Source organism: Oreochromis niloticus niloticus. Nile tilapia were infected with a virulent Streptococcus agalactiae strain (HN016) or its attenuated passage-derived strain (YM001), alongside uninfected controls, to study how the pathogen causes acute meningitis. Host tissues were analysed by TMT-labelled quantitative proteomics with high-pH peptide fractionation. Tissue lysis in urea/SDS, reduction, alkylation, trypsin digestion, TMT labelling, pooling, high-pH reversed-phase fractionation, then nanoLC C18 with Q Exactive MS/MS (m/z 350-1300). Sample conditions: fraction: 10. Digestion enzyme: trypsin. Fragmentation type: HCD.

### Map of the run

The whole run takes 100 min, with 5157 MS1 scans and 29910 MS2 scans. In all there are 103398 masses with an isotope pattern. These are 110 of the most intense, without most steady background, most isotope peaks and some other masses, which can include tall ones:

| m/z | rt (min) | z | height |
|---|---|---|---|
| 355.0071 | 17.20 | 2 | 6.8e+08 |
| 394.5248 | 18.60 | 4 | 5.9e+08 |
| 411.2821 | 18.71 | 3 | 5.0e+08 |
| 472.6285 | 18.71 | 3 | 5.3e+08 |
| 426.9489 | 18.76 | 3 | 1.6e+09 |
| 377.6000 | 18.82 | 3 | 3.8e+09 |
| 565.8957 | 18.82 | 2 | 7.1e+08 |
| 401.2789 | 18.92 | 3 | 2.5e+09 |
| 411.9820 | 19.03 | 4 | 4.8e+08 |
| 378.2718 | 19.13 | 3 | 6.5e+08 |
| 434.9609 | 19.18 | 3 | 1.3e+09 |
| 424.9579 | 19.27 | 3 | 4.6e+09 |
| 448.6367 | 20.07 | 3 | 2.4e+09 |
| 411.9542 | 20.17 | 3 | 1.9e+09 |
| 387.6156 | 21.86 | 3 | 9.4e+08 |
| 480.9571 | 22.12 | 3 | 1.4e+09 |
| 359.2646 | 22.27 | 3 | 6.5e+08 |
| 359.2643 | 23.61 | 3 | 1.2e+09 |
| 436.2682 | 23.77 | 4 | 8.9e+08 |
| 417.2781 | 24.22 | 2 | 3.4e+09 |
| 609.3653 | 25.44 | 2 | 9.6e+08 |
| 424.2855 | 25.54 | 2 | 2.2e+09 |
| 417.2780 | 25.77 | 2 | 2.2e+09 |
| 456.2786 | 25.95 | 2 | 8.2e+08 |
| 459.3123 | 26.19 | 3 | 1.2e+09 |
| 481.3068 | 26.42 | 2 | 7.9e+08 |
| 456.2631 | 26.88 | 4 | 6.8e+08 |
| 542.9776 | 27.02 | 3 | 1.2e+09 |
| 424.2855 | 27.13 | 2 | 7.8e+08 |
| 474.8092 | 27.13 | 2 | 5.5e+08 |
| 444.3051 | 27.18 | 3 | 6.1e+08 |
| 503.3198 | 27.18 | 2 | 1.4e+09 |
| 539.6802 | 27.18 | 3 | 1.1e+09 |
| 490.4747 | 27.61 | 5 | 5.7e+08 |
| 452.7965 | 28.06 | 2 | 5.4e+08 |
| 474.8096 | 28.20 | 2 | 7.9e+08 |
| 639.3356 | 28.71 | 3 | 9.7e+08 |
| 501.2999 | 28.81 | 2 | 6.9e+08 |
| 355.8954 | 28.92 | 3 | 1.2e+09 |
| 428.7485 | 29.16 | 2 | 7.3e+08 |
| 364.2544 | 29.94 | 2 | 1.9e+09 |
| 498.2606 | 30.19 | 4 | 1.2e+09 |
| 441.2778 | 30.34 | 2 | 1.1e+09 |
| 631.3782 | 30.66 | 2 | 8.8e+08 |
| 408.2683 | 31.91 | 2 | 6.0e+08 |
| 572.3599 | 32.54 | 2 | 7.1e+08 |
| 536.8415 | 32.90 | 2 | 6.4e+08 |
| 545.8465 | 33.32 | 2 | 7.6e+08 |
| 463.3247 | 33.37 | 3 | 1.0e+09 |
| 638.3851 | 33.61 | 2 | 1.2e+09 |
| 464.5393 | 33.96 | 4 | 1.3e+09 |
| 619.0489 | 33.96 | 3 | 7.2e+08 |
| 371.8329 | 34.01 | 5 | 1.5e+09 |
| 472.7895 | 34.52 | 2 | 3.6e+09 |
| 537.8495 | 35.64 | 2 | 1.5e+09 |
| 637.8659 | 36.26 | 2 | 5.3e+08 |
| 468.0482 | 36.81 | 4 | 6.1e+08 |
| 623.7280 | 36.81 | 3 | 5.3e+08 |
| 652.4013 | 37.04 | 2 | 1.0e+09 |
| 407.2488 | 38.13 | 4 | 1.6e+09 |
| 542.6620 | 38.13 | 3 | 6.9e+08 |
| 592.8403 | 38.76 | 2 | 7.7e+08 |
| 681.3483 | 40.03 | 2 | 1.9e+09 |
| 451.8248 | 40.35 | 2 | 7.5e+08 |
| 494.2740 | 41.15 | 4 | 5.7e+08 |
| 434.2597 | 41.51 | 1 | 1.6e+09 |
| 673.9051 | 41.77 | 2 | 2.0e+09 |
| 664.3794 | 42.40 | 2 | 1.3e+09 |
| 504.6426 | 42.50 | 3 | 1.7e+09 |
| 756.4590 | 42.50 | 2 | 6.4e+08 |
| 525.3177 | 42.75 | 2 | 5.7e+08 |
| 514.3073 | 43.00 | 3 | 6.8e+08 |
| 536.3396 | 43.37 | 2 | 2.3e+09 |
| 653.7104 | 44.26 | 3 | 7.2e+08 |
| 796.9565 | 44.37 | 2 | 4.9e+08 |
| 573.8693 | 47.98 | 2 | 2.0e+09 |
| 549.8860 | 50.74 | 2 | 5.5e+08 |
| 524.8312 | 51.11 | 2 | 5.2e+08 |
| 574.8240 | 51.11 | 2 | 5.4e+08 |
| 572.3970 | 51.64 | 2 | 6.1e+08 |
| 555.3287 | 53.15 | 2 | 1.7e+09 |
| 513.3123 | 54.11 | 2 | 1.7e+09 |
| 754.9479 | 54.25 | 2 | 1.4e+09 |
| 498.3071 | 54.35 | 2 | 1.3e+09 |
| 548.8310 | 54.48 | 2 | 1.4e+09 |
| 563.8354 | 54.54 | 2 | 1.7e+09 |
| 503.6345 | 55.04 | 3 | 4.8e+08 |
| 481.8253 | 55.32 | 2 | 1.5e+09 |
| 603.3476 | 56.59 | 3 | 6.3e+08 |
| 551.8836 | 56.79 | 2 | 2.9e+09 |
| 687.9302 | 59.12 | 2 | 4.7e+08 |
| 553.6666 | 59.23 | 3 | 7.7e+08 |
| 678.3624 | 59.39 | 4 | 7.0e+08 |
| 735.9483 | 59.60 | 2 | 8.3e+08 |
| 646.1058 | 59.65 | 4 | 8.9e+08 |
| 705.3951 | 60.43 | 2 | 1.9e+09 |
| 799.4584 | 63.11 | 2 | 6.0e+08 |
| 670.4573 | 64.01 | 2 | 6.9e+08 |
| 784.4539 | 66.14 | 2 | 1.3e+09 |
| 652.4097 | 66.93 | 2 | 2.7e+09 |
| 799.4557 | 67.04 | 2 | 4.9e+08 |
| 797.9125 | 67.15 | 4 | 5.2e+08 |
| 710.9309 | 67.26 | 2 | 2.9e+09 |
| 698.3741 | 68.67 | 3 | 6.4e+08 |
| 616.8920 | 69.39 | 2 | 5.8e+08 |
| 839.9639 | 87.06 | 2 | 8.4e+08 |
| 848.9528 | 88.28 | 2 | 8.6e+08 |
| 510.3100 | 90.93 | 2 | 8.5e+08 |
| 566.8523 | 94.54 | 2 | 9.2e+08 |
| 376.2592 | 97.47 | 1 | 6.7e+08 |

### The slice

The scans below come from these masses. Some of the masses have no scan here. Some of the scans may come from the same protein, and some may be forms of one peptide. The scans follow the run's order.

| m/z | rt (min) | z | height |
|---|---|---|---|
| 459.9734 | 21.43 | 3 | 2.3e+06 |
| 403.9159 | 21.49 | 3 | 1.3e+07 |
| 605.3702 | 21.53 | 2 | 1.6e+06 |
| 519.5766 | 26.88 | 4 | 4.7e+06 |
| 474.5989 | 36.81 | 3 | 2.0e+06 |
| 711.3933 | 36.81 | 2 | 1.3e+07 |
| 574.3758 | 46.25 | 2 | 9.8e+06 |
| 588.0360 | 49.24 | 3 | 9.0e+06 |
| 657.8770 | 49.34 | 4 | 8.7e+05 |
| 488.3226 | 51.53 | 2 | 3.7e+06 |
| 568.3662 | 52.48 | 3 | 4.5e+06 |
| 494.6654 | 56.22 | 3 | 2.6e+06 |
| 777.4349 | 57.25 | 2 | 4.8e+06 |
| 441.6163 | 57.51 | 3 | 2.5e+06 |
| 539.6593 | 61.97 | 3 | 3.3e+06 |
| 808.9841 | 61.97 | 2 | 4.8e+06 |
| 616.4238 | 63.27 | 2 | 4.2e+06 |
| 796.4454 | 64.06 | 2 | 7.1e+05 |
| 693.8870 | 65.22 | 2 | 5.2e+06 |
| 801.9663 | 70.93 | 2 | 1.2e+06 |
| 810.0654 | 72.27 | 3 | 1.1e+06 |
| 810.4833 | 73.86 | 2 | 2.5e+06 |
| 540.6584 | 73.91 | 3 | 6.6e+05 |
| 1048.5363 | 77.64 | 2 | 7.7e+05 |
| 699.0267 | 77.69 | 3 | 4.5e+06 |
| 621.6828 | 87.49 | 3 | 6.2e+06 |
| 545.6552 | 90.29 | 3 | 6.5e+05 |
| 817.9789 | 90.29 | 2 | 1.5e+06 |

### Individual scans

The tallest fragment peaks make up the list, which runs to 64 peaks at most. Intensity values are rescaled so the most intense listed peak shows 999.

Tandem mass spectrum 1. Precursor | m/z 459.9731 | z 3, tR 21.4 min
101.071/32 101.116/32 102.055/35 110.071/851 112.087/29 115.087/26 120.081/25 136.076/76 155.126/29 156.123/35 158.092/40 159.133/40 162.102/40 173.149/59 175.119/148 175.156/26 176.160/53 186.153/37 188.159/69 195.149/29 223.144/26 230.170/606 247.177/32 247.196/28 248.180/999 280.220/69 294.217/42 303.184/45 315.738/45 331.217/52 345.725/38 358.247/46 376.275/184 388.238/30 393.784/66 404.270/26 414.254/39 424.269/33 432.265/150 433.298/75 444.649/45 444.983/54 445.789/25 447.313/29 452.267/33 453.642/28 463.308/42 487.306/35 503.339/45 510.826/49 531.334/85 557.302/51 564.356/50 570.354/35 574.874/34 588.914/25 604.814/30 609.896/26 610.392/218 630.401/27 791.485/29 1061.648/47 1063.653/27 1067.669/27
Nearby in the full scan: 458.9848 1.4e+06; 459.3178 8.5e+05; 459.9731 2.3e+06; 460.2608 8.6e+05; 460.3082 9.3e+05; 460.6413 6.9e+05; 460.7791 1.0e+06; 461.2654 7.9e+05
Fragment ions: cleaved tag 230.170, b1++ 294.217, b3++ 358.247, y1 376.275, y2 463.308, y3 564.356, y6 791.485
Call: [TMT6plex]-K[TMT6plex]AGVTSK[TMT6plex]
Confidence: leaning
Protein: Glycogen debranching enzyme (AGL, A0A669CAN1), if the peptide is right

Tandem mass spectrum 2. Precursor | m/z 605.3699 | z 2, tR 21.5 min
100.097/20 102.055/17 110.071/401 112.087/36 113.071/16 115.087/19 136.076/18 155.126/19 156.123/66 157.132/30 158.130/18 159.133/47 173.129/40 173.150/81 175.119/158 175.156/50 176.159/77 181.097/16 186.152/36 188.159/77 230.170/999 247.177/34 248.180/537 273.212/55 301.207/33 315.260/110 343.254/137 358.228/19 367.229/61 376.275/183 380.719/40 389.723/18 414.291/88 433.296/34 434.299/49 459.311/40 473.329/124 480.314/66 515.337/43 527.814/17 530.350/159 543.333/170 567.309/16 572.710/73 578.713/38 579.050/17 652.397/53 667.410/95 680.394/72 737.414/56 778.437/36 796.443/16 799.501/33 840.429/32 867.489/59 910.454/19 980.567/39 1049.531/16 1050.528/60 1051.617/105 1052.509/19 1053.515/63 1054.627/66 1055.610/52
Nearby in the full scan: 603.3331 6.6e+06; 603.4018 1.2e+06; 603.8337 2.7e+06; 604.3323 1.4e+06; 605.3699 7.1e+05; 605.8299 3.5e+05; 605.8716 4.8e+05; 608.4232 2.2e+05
Fragment ions: imm(E) 102.055, imm(H) 110.071, cleaved tag 230.170, a1 315.260, b1 343.254, y1 376.275, y5-H2O++ 389.723, b2 414.291, y2 473.329, a3 515.337, y3 530.350, b3 543.333, a4 652.397, y4 667.410, b4 680.394, b5 737.414, y5-H2O 778.437, y6 867.489
Call: [TMT6plex]-LAEHGPK[TMT6plex]
Confidence: confident
Protein: Glycogen debranching enzyme (AGL, A0A669CAN1)

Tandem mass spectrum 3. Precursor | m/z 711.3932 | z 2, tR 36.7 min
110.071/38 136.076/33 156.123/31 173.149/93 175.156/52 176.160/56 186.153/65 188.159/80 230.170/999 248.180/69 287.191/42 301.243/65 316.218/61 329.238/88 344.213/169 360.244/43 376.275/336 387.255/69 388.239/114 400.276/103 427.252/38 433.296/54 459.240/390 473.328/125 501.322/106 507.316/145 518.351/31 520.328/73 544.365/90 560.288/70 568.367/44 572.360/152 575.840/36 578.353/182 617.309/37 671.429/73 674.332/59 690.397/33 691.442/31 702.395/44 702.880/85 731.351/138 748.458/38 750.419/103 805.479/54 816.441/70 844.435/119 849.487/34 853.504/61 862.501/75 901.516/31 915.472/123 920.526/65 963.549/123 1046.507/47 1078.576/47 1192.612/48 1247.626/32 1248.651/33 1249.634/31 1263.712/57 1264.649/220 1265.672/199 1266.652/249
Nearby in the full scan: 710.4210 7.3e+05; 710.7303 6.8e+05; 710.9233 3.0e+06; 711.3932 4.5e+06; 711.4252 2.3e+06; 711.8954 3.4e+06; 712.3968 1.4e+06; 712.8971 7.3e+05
Fragment ions: cleaved tag 230.170, a1 316.218, b1 344.213, y1 376.275, b2 459.240, y2 507.316, b3 560.288, y3 578.353, b4 617.309, b5 674.332, y4 691.442, prec-H2O++ 702.395, prec-NH3++ 702.880, b6 731.351, y5 748.458, y6 805.479, a7 816.441, b7 844.435, y7 862.501, b8 915.472, y8 963.549, b9 1046.507, y9 1078.576
Call: [TMT6plex]-NDTGGGIAMK[TMT6plex]
Confidence: confident
Protein: Tetraspanin-5 (LOC100693203, A0A669BWP4)
Looks chimeric with: [TMT6plex]-GTIAVTESGK[TMT6plex] [z=2] - b2 388.239, y2 433.296, b3 501.322, y3 520.328, b4 572.360, b5 671.429, y5 750.419, y6 849.487, b7 901.516, y7 920.526

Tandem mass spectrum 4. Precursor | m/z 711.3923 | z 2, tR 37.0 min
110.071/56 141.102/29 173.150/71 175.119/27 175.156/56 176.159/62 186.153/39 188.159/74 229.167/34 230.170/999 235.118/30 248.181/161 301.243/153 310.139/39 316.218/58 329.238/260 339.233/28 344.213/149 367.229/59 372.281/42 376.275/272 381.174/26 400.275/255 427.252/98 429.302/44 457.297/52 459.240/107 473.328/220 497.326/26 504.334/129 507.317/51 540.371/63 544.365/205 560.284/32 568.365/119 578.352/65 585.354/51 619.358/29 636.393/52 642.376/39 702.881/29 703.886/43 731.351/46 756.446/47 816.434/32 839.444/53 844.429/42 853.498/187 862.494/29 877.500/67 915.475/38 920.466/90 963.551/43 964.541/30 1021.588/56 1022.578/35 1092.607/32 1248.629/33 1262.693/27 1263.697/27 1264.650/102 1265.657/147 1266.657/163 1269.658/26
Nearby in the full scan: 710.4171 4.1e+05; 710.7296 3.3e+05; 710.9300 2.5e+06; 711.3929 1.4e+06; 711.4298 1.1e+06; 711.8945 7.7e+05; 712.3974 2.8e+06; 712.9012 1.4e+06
The same precursor as scan 3 and at about the same time. The peaks in common include that scan's b6, b7, b8, y1, y2, y3, y7 and y8.
Fragment ions: cleaved tag 230.170, a1 316.218, b1 344.213, y1 376.275, b2 459.240, y2 507.317, b3 560.284, y3 578.352, prec-NH3++ 702.881, b6 731.351, b7 844.429, y7 862.494, b8 915.475, y8 963.551
Call: [TMT6plex]-NDTGGGIAMK[TMT6plex]
Confidence: confident
Protein: Tetraspanin-5 (LOC100693203, A0A669BWP4)

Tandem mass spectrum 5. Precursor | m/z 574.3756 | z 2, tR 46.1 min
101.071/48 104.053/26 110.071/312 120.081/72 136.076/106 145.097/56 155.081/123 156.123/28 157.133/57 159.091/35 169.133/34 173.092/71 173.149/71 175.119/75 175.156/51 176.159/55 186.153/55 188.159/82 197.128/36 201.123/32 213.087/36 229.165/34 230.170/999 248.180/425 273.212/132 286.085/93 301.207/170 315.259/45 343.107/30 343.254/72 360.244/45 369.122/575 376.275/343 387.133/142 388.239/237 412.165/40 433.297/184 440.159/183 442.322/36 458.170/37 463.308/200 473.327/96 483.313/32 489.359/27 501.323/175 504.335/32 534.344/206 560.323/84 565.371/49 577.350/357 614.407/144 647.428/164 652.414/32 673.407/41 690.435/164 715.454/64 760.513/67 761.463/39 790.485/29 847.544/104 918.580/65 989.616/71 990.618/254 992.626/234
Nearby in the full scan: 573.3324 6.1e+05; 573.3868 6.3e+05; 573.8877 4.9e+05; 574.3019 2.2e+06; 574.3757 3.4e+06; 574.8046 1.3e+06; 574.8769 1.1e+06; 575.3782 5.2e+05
Fragment ions: cleaved tag 230.170, a1 273.212, b1 301.207, a2 360.244, y1 376.275, b2 388.239, y2 433.297, a3 473.327, b3-H2O 483.313, b3 501.323, y3 534.344, prec-H2O++ 565.371, b4 614.407, y4 647.428, b5 715.454, y5 760.513, y6 847.544
Call: [TMT6plex]-ASILTGK[TMT6plex]
Confidence: fairly confident
Protein: N-acetylglucosamine-6-sulfatase (GNS, I3KN68)

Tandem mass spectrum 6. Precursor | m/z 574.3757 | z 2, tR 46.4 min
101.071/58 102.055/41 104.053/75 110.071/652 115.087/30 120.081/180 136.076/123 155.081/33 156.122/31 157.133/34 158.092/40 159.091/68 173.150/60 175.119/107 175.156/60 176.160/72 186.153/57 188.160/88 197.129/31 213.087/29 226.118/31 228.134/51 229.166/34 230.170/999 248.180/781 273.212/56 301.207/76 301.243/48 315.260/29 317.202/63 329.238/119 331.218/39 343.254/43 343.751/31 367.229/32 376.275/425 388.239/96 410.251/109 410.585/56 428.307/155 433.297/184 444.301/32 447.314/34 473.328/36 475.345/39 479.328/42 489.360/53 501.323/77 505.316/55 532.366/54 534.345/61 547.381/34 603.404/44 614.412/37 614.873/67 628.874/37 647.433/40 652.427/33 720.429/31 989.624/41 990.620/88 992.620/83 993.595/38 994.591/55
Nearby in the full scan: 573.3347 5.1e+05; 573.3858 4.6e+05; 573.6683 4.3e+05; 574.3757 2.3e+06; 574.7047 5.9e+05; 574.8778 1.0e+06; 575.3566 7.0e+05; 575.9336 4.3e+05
The same precursor as scan 5 and at about the same time. Recurring here: scan 5's b1, b2, b3, b4, y1, y2, y3 and y4.
Fragment ions: cleaved tag 230.170, a1 273.212, b1 301.207, y1 376.275, b2 388.239, y2 433.297, a3 473.328, b3 501.323, y3 534.345, b4 614.412, y4 647.433
Call: [TMT6plex]-ASILTGK[TMT6plex]
Confidence: leaning
Protein: N-acetylglucosamine-6-sulfatase (GNS, I3KN68), if the peptide is right

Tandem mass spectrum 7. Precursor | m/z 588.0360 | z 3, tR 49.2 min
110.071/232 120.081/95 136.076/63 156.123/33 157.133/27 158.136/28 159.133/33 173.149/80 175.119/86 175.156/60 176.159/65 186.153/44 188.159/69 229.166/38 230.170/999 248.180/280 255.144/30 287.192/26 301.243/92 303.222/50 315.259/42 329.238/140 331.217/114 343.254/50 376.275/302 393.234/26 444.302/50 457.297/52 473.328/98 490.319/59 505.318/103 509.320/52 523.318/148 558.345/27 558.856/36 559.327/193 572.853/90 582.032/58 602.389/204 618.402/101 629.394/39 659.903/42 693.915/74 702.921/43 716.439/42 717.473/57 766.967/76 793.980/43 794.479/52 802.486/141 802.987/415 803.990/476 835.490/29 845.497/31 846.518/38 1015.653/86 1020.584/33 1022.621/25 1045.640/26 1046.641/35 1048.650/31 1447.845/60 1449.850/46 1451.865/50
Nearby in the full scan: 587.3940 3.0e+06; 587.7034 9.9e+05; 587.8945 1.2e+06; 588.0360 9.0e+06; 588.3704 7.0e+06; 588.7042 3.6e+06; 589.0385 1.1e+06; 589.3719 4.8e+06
Fragment ions: cleaved tag 230.170, a1 303.222, b1 331.217, y1 376.275, b2 444.302, y2 505.318, b5++ 523.318, b3 559.327, b6++ 572.853, prec-H2O+++ 582.032, y6++ 602.389, y3 618.402, b7++ 629.394, y7++ 659.903, b8++ 693.915, y8++ 716.439, y4 717.473, y5 846.518
Call: [TMT6plex]-TIDK[TMT6plex]EVLEK[TMT6plex]
Confidence: confident
Protein: N-acetylglucosamine-6-sulfatase (GNS, I3KN68)

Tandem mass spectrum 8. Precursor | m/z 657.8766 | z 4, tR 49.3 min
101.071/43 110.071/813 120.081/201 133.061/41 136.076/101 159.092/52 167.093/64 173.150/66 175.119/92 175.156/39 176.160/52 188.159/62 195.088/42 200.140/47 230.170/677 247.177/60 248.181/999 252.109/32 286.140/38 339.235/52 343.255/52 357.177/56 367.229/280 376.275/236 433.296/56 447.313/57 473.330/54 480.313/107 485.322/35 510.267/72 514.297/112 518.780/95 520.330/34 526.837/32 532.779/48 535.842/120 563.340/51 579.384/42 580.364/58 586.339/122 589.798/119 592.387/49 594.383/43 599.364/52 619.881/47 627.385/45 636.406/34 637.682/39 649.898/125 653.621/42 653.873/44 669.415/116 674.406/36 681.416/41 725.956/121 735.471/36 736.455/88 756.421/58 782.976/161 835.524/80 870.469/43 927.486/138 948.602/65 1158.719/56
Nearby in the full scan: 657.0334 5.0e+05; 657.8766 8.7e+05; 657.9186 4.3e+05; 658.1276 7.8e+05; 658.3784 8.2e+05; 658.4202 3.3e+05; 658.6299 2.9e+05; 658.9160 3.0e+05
Fragment ions: none made
Call: no confident match

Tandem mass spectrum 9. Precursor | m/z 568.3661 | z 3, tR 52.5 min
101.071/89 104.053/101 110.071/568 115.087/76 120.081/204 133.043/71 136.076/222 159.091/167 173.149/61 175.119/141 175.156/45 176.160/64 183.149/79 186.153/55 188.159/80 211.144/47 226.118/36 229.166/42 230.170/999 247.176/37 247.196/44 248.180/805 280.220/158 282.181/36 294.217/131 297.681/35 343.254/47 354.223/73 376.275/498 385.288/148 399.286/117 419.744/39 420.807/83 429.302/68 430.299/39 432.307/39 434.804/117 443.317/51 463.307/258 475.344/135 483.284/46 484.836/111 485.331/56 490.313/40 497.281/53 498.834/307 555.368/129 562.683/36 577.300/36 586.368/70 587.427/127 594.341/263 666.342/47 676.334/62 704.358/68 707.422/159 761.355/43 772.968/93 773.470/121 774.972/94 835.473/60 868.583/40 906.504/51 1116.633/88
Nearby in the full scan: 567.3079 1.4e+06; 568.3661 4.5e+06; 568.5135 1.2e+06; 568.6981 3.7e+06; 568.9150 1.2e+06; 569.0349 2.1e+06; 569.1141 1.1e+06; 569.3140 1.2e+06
Fragment ions: imm(Q) 101.071, imm(M) 104.053, cleaved tag 230.170, int PLA 282.181, b1++ 294.217, y3++ 297.681, y4++ 354.223, y1 376.275, b3++ 399.286, b4++ 434.804, y2 463.307, b5++ 498.834, b1 587.427
Call: [TMT6plex]-K[TMT6plex]PLAQLMSK[TMT6plex]
Confidence: confident
Protein: Glycogen debranching enzyme (AGL, A0A669CAN1)

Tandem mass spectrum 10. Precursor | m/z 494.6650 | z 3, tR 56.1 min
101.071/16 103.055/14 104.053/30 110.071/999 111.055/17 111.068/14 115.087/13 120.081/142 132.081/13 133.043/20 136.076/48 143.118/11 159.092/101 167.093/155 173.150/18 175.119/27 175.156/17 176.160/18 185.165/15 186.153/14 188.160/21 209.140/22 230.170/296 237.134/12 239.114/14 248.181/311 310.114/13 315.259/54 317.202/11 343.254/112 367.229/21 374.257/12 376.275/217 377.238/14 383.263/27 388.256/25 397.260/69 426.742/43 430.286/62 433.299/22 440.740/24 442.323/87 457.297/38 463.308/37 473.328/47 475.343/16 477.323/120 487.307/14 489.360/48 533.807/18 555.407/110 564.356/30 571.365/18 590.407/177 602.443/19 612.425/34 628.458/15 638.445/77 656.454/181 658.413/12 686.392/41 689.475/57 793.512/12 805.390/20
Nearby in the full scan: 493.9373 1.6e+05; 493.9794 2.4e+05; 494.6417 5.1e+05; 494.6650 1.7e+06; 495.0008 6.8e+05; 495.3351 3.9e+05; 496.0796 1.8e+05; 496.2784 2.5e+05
Fragment ions: imm(H) 110.071, int HV-CO 209.140, cleaved tag 230.170, int HV 237.134, int TH 239.114, a1 315.259, b1 343.254, y1 376.275, b5-H2O++ 388.256, b5++ 397.260, b2 442.323, y2 477.323, b3 555.407, y3 590.407, a4 628.458, b4-H2O 638.445, b4 656.454, y4 689.475, b5 793.512
Call: [TMT6plex]-IVLTHVLTK[TMT6plex]
Confidence: confident
Protein: Adhesion G protein-coupled receptor D1 (ADGRD1, A0A669DCR4)

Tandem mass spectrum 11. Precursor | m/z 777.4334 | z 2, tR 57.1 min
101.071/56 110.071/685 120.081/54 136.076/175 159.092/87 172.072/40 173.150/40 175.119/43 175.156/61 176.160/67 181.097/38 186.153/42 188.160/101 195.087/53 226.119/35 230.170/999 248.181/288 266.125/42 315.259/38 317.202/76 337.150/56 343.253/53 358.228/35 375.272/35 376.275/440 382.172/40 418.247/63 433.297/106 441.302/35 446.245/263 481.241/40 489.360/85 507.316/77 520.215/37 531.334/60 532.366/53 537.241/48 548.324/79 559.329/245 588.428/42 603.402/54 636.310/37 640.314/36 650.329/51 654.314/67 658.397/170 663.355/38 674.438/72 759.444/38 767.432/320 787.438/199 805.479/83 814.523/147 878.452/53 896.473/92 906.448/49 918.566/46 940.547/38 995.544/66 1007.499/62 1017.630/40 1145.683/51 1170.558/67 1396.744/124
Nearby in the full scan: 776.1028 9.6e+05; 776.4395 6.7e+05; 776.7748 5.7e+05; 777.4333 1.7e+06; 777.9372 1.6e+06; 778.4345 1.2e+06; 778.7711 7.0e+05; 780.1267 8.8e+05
Fragment ions: imm(Y) 136.076, cleaved tag 230.170, b1 317.202, y1 376.275, a2 418.247, b2 446.245, y2 507.316, a3 531.334, b3 559.329, b4 658.397, a5 759.444, y4 767.432, b5 787.438, y5 896.473, y6 995.544
Call: [TMT6plex]-SELVEPYMK[TMT6plex]
Confidence: confident
Protein: Tetraspanin-5 (LOC100693203, A0A669BWP4)

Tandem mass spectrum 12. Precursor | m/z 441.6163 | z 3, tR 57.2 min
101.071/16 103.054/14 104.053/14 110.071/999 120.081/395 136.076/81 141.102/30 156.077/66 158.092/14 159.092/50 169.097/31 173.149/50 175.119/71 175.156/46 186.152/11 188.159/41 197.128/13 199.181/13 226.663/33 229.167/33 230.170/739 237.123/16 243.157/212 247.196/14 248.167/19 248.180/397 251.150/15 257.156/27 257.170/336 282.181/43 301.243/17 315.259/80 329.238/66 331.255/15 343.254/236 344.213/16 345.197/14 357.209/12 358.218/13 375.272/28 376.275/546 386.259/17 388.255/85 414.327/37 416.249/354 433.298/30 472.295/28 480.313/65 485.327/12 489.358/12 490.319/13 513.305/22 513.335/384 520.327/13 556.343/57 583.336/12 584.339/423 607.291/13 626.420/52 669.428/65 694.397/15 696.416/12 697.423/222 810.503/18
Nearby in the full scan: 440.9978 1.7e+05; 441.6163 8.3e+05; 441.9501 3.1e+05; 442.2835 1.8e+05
Fragment ions: imm(H) 110.071, int PA-CO 141.102, imm(W) 159.092, int PA 169.097, cleaved tag 230.170, int IH 251.150, y2++ 257.170, int PAL 282.181, y1 376.275, a1 388.255, b1 416.249, b2 513.305, y2 513.335, a3 556.343, b3 584.339, y3 626.420, a4 669.428, b4 697.423, b5 810.503
Call: [TMT6plex]-WPALIHK[TMT6plex]
Confidence: confident
Protein: FIIND domain-containing protein (LOC102081097, A0A669DYB5)

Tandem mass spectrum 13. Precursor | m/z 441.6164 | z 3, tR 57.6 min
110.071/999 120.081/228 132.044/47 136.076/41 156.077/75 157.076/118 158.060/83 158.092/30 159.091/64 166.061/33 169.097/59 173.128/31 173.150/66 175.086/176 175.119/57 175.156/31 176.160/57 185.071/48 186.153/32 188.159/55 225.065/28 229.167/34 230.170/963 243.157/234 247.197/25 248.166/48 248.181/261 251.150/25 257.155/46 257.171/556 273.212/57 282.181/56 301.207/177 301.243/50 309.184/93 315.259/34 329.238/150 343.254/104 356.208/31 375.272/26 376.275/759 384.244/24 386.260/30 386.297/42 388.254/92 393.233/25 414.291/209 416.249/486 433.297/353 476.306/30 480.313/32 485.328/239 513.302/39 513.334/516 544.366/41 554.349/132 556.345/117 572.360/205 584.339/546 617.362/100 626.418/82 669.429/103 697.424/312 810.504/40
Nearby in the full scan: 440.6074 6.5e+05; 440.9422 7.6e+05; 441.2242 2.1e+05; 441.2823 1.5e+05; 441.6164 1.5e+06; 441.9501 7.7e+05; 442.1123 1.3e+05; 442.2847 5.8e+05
Same precursor as scan 12 and at about the same time. Recurring here: that scan's b2, b3, b4, b5, y1, y2, y2++ and y3.
Fragment ions: imm(H) 110.071, imm(W) 159.091, int PA 169.097, cleaved tag 230.170, int IH 251.150, y2++ 257.171, int PAL 282.181, y1 376.275, a1 388.254, b1 416.249, b2 513.302, y2 513.334, a3 556.345, b3 584.339, y3 626.418, a4 669.429, b4 697.424, b5 810.504
Call: [TMT6plex]-WPALIHK[TMT6plex]
Confidence: confident
Protein: FIIND domain-containing protein (LOC102081097, A0A669DYB5)

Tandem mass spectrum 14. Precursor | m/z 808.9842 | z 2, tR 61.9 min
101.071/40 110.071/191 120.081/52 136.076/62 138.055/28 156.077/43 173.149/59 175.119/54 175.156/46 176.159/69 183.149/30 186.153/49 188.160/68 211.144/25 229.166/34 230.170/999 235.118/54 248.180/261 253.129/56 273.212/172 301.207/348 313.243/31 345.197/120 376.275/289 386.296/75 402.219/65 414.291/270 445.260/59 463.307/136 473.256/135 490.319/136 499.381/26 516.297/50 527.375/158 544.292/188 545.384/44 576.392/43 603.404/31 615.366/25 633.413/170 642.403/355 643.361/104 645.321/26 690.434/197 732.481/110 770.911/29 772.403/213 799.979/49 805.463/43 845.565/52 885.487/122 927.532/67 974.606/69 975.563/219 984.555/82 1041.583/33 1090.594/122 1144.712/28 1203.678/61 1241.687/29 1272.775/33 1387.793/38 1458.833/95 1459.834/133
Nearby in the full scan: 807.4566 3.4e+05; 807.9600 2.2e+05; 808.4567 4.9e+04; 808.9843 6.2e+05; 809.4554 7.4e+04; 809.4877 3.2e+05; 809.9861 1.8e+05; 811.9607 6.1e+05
Fragment ions: cleaved tag 230.170, b1 345.197, y1 376.275, b2 402.219, a3 445.260, y2 463.307, b3 473.256, a4 516.297, b4 544.292, y3 576.392, a5 615.366, y4 633.413, b5 643.361, y5 732.481, b6 772.403, prec-H2O++ 799.979, y6 845.565, b7 885.487, y7 974.606, b8 984.555, b9 1041.583, y9 1144.712, b11 1241.687, y11 1272.775
Call: [TMT6plex]-DGAAVEIVGLSK[TMT6plex]
Confidence: confident
Protein: Glycogen debranching enzyme (AGL, A0A669CAN1)

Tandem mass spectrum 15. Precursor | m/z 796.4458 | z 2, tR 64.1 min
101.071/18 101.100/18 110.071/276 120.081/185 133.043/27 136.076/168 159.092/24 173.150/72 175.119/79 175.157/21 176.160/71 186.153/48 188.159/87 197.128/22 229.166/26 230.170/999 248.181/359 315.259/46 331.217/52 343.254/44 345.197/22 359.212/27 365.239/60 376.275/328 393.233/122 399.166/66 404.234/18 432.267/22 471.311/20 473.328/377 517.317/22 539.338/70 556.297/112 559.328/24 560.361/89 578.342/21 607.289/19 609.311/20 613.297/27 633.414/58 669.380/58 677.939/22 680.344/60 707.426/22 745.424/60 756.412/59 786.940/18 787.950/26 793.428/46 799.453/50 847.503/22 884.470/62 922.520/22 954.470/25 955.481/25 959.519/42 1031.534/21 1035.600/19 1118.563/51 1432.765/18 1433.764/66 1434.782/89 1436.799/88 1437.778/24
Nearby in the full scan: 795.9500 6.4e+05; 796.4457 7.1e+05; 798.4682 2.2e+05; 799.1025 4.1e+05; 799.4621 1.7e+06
Fragment ions: imm(Q) 101.071, imm(F) 120.081, imm(Y) 136.076, cleaved tag 230.170, a1 365.239, y1 376.275, b1 393.233, y2 473.328, b2 556.297, y3 560.361, b3 669.380, y4 707.426, b4 756.412, prec-H2O++ 786.940, b5 884.470, y6 922.520, b6 1031.534, y7 1035.600, b7 1118.563
Call: [TMT6plex]-YYLSQFSPK[TMT6plex] picked at isotope +1
Confidence: confident
Protein: Glycogen debranching enzyme (AGL, A0A669CAN1)

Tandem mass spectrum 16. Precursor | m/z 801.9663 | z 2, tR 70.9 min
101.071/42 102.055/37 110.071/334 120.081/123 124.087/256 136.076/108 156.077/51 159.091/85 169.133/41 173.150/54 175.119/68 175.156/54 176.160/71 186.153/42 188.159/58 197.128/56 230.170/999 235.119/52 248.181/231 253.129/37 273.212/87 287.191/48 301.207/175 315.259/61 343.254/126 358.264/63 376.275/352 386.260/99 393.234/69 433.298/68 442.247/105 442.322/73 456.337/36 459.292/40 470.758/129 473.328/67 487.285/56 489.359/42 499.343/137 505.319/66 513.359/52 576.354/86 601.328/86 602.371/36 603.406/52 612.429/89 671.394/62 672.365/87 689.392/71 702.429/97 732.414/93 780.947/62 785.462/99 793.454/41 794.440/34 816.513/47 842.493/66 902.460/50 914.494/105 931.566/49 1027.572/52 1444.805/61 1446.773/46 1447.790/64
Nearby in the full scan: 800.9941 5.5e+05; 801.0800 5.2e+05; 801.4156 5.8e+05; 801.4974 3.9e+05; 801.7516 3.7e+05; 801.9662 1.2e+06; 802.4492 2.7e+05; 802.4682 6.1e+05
Fragment ions: imm(E) 102.055, imm(W) 159.091, cleaved tag 230.170, a1 273.212, b1 301.207, y1-H2O 358.264, y1 376.275, a2 459.292, b2 487.285, y2 505.319, y3 576.354, b3 601.328, b4 672.365, prec-NH3++ 793.454, b6 914.494, y6 931.566, b7 1027.572
Call: [TMT6plex]-AWNALEIAEK[TMT6plex]
Confidence: confident
Protein: Glycogen debranching enzyme (AGL, A0A669CAN1)
Looks chimeric with: [TMT6plex]-GVLLFGPPGTGK[TMT6plex] [z=2] - b2 386.260, y2 433.298, b3 499.343, b4 612.429, b6 816.513, y7 842.493

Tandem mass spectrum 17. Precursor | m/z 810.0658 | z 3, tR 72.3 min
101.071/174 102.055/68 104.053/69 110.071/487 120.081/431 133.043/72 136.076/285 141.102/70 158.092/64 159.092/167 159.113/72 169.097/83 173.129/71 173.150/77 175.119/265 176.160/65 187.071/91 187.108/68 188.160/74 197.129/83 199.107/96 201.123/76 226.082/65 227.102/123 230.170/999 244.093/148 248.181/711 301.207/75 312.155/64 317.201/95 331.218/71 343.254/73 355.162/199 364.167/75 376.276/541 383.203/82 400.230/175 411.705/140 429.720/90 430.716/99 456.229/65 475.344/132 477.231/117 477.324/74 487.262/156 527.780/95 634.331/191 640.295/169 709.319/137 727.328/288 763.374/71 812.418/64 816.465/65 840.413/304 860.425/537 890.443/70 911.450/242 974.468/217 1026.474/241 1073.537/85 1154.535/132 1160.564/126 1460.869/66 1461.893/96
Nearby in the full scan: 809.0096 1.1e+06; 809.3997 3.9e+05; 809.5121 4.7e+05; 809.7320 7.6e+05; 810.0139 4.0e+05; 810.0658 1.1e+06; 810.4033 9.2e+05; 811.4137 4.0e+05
Fragment ions: imm(Q) 101.071, imm(E) 102.055, imm(F) 120.081, imm(C(cam)) 133.043, imm(Y) 136.076, int PA-CO 141.102, y1-NH3 158.092, int SV-CO 159.113, int PA 169.097, int SL-CO 173.129, y1 175.119, int AD 187.071, int SV 187.108, int PE-CO 199.107, int SL 201.123, int PE 227.102, cleaved tag 230.170, int DQ 244.093, b1 317.201, y4-NH3 383.203, y4 400.230, y8++ 430.716, b2 477.231, y5 487.262, y6 634.331, b3 640.295, b4-H2O 709.319, b4 727.328, y7 763.374, a5 812.418, b5 840.413, y8 860.425, b6 911.450, y9 974.468, b7 1026.474, y10 1073.537, b8 1154.535, y11 1160.564
Call: [TMT6plex]-SC[Carbamidomethyl]YSLADQLSVNPEFSPAGR picked at isotope +1
Confidence: confident
Protein: Glycogen debranching enzyme (AGL, A0A669CAN1)

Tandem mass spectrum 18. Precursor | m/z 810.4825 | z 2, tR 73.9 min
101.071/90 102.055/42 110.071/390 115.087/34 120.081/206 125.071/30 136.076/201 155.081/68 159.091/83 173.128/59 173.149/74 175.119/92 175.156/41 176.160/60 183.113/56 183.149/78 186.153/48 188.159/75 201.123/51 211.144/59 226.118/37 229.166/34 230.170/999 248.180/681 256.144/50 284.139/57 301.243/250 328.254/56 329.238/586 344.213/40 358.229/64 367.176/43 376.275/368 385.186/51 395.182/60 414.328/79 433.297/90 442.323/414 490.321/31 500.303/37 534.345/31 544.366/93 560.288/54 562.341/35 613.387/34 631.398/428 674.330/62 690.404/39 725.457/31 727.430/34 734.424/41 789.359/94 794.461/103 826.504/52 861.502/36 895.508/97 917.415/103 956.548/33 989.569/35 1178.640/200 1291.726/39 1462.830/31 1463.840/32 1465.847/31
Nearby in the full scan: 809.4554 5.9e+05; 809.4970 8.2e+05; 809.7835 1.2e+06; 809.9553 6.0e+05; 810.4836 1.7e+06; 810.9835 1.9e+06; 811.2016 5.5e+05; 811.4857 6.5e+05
Fragment ions: imm(Y) 136.076, imm(W) 159.091, int LP-CO 183.149, int LP 211.144, cleaved tag 230.170, int PW-CO 256.144, int PW 284.139, a1 301.243, b1 329.238, int PWT-H2O 367.176, y1 376.275, int PWT 385.186, a2 414.328, y2 433.297, b2 442.323, y3 534.345, y4-H2O 613.387, y4 631.398, b4 725.457, y5 794.461, b5 826.504, y6 895.508, b6 989.569, y8 1178.640, y9 1291.726
Call: [TMT6plex]-VLPWTYPTGK[TMT6plex]
Confidence: confident
Protein: Glycogen debranching enzyme (AGL, A0A669CAN1)

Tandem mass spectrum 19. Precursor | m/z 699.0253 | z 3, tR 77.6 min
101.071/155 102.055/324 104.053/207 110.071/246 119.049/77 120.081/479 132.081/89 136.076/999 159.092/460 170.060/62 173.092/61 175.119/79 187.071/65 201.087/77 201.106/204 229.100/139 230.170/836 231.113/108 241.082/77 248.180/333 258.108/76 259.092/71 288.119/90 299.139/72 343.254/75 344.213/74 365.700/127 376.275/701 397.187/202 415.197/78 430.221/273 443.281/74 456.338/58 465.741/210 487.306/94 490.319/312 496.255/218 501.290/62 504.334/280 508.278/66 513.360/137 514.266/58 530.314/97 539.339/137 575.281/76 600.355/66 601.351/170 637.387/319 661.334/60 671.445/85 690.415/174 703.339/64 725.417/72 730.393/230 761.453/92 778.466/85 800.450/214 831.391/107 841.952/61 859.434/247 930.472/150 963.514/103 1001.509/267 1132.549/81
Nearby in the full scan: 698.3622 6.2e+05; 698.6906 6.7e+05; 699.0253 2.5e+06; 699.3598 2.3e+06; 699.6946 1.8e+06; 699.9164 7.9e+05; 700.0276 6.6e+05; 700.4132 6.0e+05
Fragment ions: imm(E) 102.055, imm(M) 104.053, imm(F) 120.081, imm(Y) 136.076, int AE-CO 173.092, int AE 201.087, cleaved tag 230.170, int EE-H2O 241.082, int EE 259.092, int SAE 288.119, b1 344.213, y1 376.275, b2 443.281, y2 490.319, b3 530.314, b4 601.351, y3 637.387, b5 730.393, y4 800.450, b6 859.434, b7 930.472, y5 963.514, b8 1001.509, b9 1132.549
Call: [TMT6plex]-NVSAEEAAMYYFNK[TMT6plex]
Confidence: confident
Protein: peptidyl-tRNA hydrolase (si:dkey-19e4.5, A0A669ESI1)

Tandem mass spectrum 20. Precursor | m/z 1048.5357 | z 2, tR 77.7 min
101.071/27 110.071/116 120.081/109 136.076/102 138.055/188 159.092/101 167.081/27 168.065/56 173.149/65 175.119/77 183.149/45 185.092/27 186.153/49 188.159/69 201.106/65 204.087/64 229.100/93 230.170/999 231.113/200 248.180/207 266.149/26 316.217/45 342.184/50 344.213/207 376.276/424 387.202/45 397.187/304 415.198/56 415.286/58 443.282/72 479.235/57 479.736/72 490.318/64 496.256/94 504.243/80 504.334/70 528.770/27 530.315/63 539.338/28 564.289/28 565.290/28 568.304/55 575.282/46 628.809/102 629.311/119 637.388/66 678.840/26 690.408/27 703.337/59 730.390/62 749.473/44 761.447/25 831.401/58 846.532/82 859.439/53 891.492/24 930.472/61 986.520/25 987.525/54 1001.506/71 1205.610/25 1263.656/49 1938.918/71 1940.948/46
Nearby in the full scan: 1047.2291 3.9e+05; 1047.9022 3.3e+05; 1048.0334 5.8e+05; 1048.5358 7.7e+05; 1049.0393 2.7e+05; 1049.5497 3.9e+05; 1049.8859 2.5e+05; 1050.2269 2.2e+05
Fragment ions: imm(F) 120.081, imm(Y) 136.076, cleaved tag 230.170, a1 316.217, b1 344.213, y1 376.276, a2 415.286, b2 443.282, y2 490.318, b3 530.315, y3 637.388, b5 730.390, b6 859.439, b7 930.472, b8 1001.506
Call: [TMT6plex]-NVSAEEAAMYYFNK[TMT6plex] picked at isotope +1
Confidence: confident
Protein: peptidyl-tRNA hydrolase (si:dkey-19e4.5, A0A669ESI1)

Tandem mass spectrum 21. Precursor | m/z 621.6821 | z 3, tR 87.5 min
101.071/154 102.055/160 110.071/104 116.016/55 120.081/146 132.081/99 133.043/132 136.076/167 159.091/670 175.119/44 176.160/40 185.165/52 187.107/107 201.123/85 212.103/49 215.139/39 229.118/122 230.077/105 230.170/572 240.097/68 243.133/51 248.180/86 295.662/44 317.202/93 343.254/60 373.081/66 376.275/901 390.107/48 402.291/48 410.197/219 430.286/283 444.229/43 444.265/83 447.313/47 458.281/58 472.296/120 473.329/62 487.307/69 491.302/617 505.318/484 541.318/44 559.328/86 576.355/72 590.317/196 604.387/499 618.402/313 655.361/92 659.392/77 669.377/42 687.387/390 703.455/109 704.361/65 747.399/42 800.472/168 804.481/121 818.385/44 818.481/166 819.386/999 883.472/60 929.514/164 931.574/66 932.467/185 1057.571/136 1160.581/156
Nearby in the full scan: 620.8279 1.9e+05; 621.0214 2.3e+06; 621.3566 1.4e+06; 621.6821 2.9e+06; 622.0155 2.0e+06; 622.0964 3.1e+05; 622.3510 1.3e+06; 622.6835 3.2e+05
Fragment ions: imm(C(cam)) 133.043, int DI-CO 201.123, int DI 229.118, int ND 230.077, cleaved tag 230.170, b1 317.202, y1 376.275, int C[Carbamidomethyl]ND 390.107, a2 402.291, b2 430.286, y2 491.302, b3 590.317, y3 604.387, y4 703.455, b4 704.361, y5-H2O 800.472, y5 818.481, b5 819.386, y6 931.574, b6 932.467, b8 1160.581
Call: [TMT6plex]-SIC[Carbamidomethyl]NDILDVLDK[TMT6plex]
Confidence: confident
Protein: 14-3-3 protein epsilon (YWHAE, A0A669CUJ8)

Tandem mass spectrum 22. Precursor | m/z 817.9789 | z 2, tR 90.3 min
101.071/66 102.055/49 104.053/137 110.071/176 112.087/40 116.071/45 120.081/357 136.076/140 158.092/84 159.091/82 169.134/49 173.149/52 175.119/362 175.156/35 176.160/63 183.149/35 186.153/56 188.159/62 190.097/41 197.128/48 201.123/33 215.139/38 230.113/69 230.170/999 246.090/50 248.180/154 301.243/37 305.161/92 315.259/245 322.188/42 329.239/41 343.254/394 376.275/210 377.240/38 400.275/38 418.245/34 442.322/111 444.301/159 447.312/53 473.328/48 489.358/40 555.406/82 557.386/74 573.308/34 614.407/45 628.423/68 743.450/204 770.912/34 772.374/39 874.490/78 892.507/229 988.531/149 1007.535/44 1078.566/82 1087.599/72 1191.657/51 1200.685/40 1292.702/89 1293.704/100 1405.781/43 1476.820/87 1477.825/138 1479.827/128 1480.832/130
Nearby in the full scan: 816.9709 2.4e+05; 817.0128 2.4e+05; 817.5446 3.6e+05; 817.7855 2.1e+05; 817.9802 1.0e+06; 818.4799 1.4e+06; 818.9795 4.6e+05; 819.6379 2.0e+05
Fragment ions: imm(M) 104.053, imm(R-NH3) 112.087, imm(F) 120.081, y1-NH3 158.092, y1 175.119, int TL-H2O 197.128, int TL 215.139, cleaved tag 230.170, int MN 246.090, y2-NH3 305.161, a1 315.259, y2 322.188, b1 343.254, y3-NH3 418.245, b2 444.301, b3 557.386, b4 628.423, b5 743.450, b6 874.490, y7 892.507, b7 988.531, y8 1007.535, y9 1078.566, b8 1087.599, y10 1191.657, b9 1200.685, y11 1292.702, y11 isotope 1293.704
Call: [TMT6plex]-LTLADMNVLLFR
Confidence: confident
Protein: Glycogen debranching enzyme (AGL, A0A669CAN1)

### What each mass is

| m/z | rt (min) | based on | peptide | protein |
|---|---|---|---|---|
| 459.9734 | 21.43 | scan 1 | [TMT6plex]-K[TMT6plex]AGVTSK[TMT6plex] (uncertain) | AGL, if the peptide is right |
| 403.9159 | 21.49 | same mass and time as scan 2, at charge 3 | [TMT6plex]-LAEHGPK[TMT6plex] | AGL |
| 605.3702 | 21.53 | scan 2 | [TMT6plex]-LAEHGPK[TMT6plex] | AGL |
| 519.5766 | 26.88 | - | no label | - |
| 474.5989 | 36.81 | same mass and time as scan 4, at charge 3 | [TMT6plex]-NDTGGGIAMK[TMT6plex] | Tetraspanin-5 (A0A669BWP4) |
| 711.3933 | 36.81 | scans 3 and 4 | [TMT6plex]-NDTGGGIAMK[TMT6plex] | Tetraspanin-5 (A0A669BWP4) |
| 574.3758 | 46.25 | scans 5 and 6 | [TMT6plex]-ASILTGK[TMT6plex] | GNS |
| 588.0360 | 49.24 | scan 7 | [TMT6plex]-TIDK[TMT6plex]EVLEK[TMT6plex] | GNS |
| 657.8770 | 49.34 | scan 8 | no label | - |
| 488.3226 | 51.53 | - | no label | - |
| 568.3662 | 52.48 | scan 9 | [TMT6plex]-K[TMT6plex]PLAQLMSK[TMT6plex] | AGL |
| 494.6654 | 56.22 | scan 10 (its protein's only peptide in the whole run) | [TMT6plex]-IVLTHVLTK[TMT6plex] | ADGRD1 (rests on one peptide) |
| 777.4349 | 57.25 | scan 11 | [TMT6plex]-SELVEPYMK[TMT6plex] | Tetraspanin-5 (A0A669BWP4) |
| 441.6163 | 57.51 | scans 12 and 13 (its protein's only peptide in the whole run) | [TMT6plex]-WPALIHK[TMT6plex] | FIIND domain-containing protein (A0A669DYB5) (rests on one peptide) |
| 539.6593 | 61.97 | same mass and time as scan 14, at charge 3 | [TMT6plex]-DGAAVEIVGLSK[TMT6plex] | AGL |
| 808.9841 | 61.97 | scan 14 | [TMT6plex]-DGAAVEIVGLSK[TMT6plex] | AGL |
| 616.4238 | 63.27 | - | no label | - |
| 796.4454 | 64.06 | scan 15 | [TMT6plex]-YYLSQFSPK[TMT6plex] picked at isotope +1 | AGL |
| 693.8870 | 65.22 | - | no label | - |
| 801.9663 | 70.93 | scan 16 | [TMT6plex]-AWNALEIAEK[TMT6plex] | AGL |
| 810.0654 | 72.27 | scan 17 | [TMT6plex]-SC[Carbamidomethyl]YSLADQLSVNPEFSPAGR picked at isotope +1 | AGL |
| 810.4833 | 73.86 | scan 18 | [TMT6plex]-VLPWTYPTGK[TMT6plex] | AGL |
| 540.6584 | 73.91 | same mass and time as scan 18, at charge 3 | [TMT6plex]-VLPWTYPTGK[TMT6plex] | AGL |
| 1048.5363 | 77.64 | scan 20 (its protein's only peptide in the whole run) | [TMT6plex]-NVSAEEAAMYYFNK[TMT6plex] picked at isotope +1 | si:dkey-19e4.5 (rests on one peptide) |
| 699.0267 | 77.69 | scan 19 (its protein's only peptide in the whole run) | [TMT6plex]-NVSAEEAAMYYFNK[TMT6plex] | si:dkey-19e4.5 (rests on one peptide) |
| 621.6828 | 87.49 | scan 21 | [TMT6plex]-SIC[Carbamidomethyl]NDILDVLDK[TMT6plex] | YWHAE |
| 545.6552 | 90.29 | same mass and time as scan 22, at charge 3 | [TMT6plex]-LTLADMNVLLFR | AGL |
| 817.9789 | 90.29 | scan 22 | [TMT6plex]-LTLADMNVLLFR | AGL |

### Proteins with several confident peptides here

- Scans 2, 9, 14, 15, 16, 17, 18 and 22: 8 peptides of Glycogen debranching enzyme (AGL, A0A669CAN1). These scans cover residues 66-75, 174-193, 413-419, 869-877, 894-914, 1284-1295 and 1401-1410 of its 1536 residues. Scan 1 may belong here too.
- Scans 3, 4 and 11: 2 peptides of Tetraspanin-5 (LOC100693203, A0A669BWP4). These scans cover residues 114-122 and 229-238 of its 240 residues.
- Scans 5 and 7: 2 peptides of N-acetylglucosamine-6-sulfatase (GNS, I3KN68). These scans cover residues 89-95 and 488-496 of its 545 residues. Scan 6 may belong here too.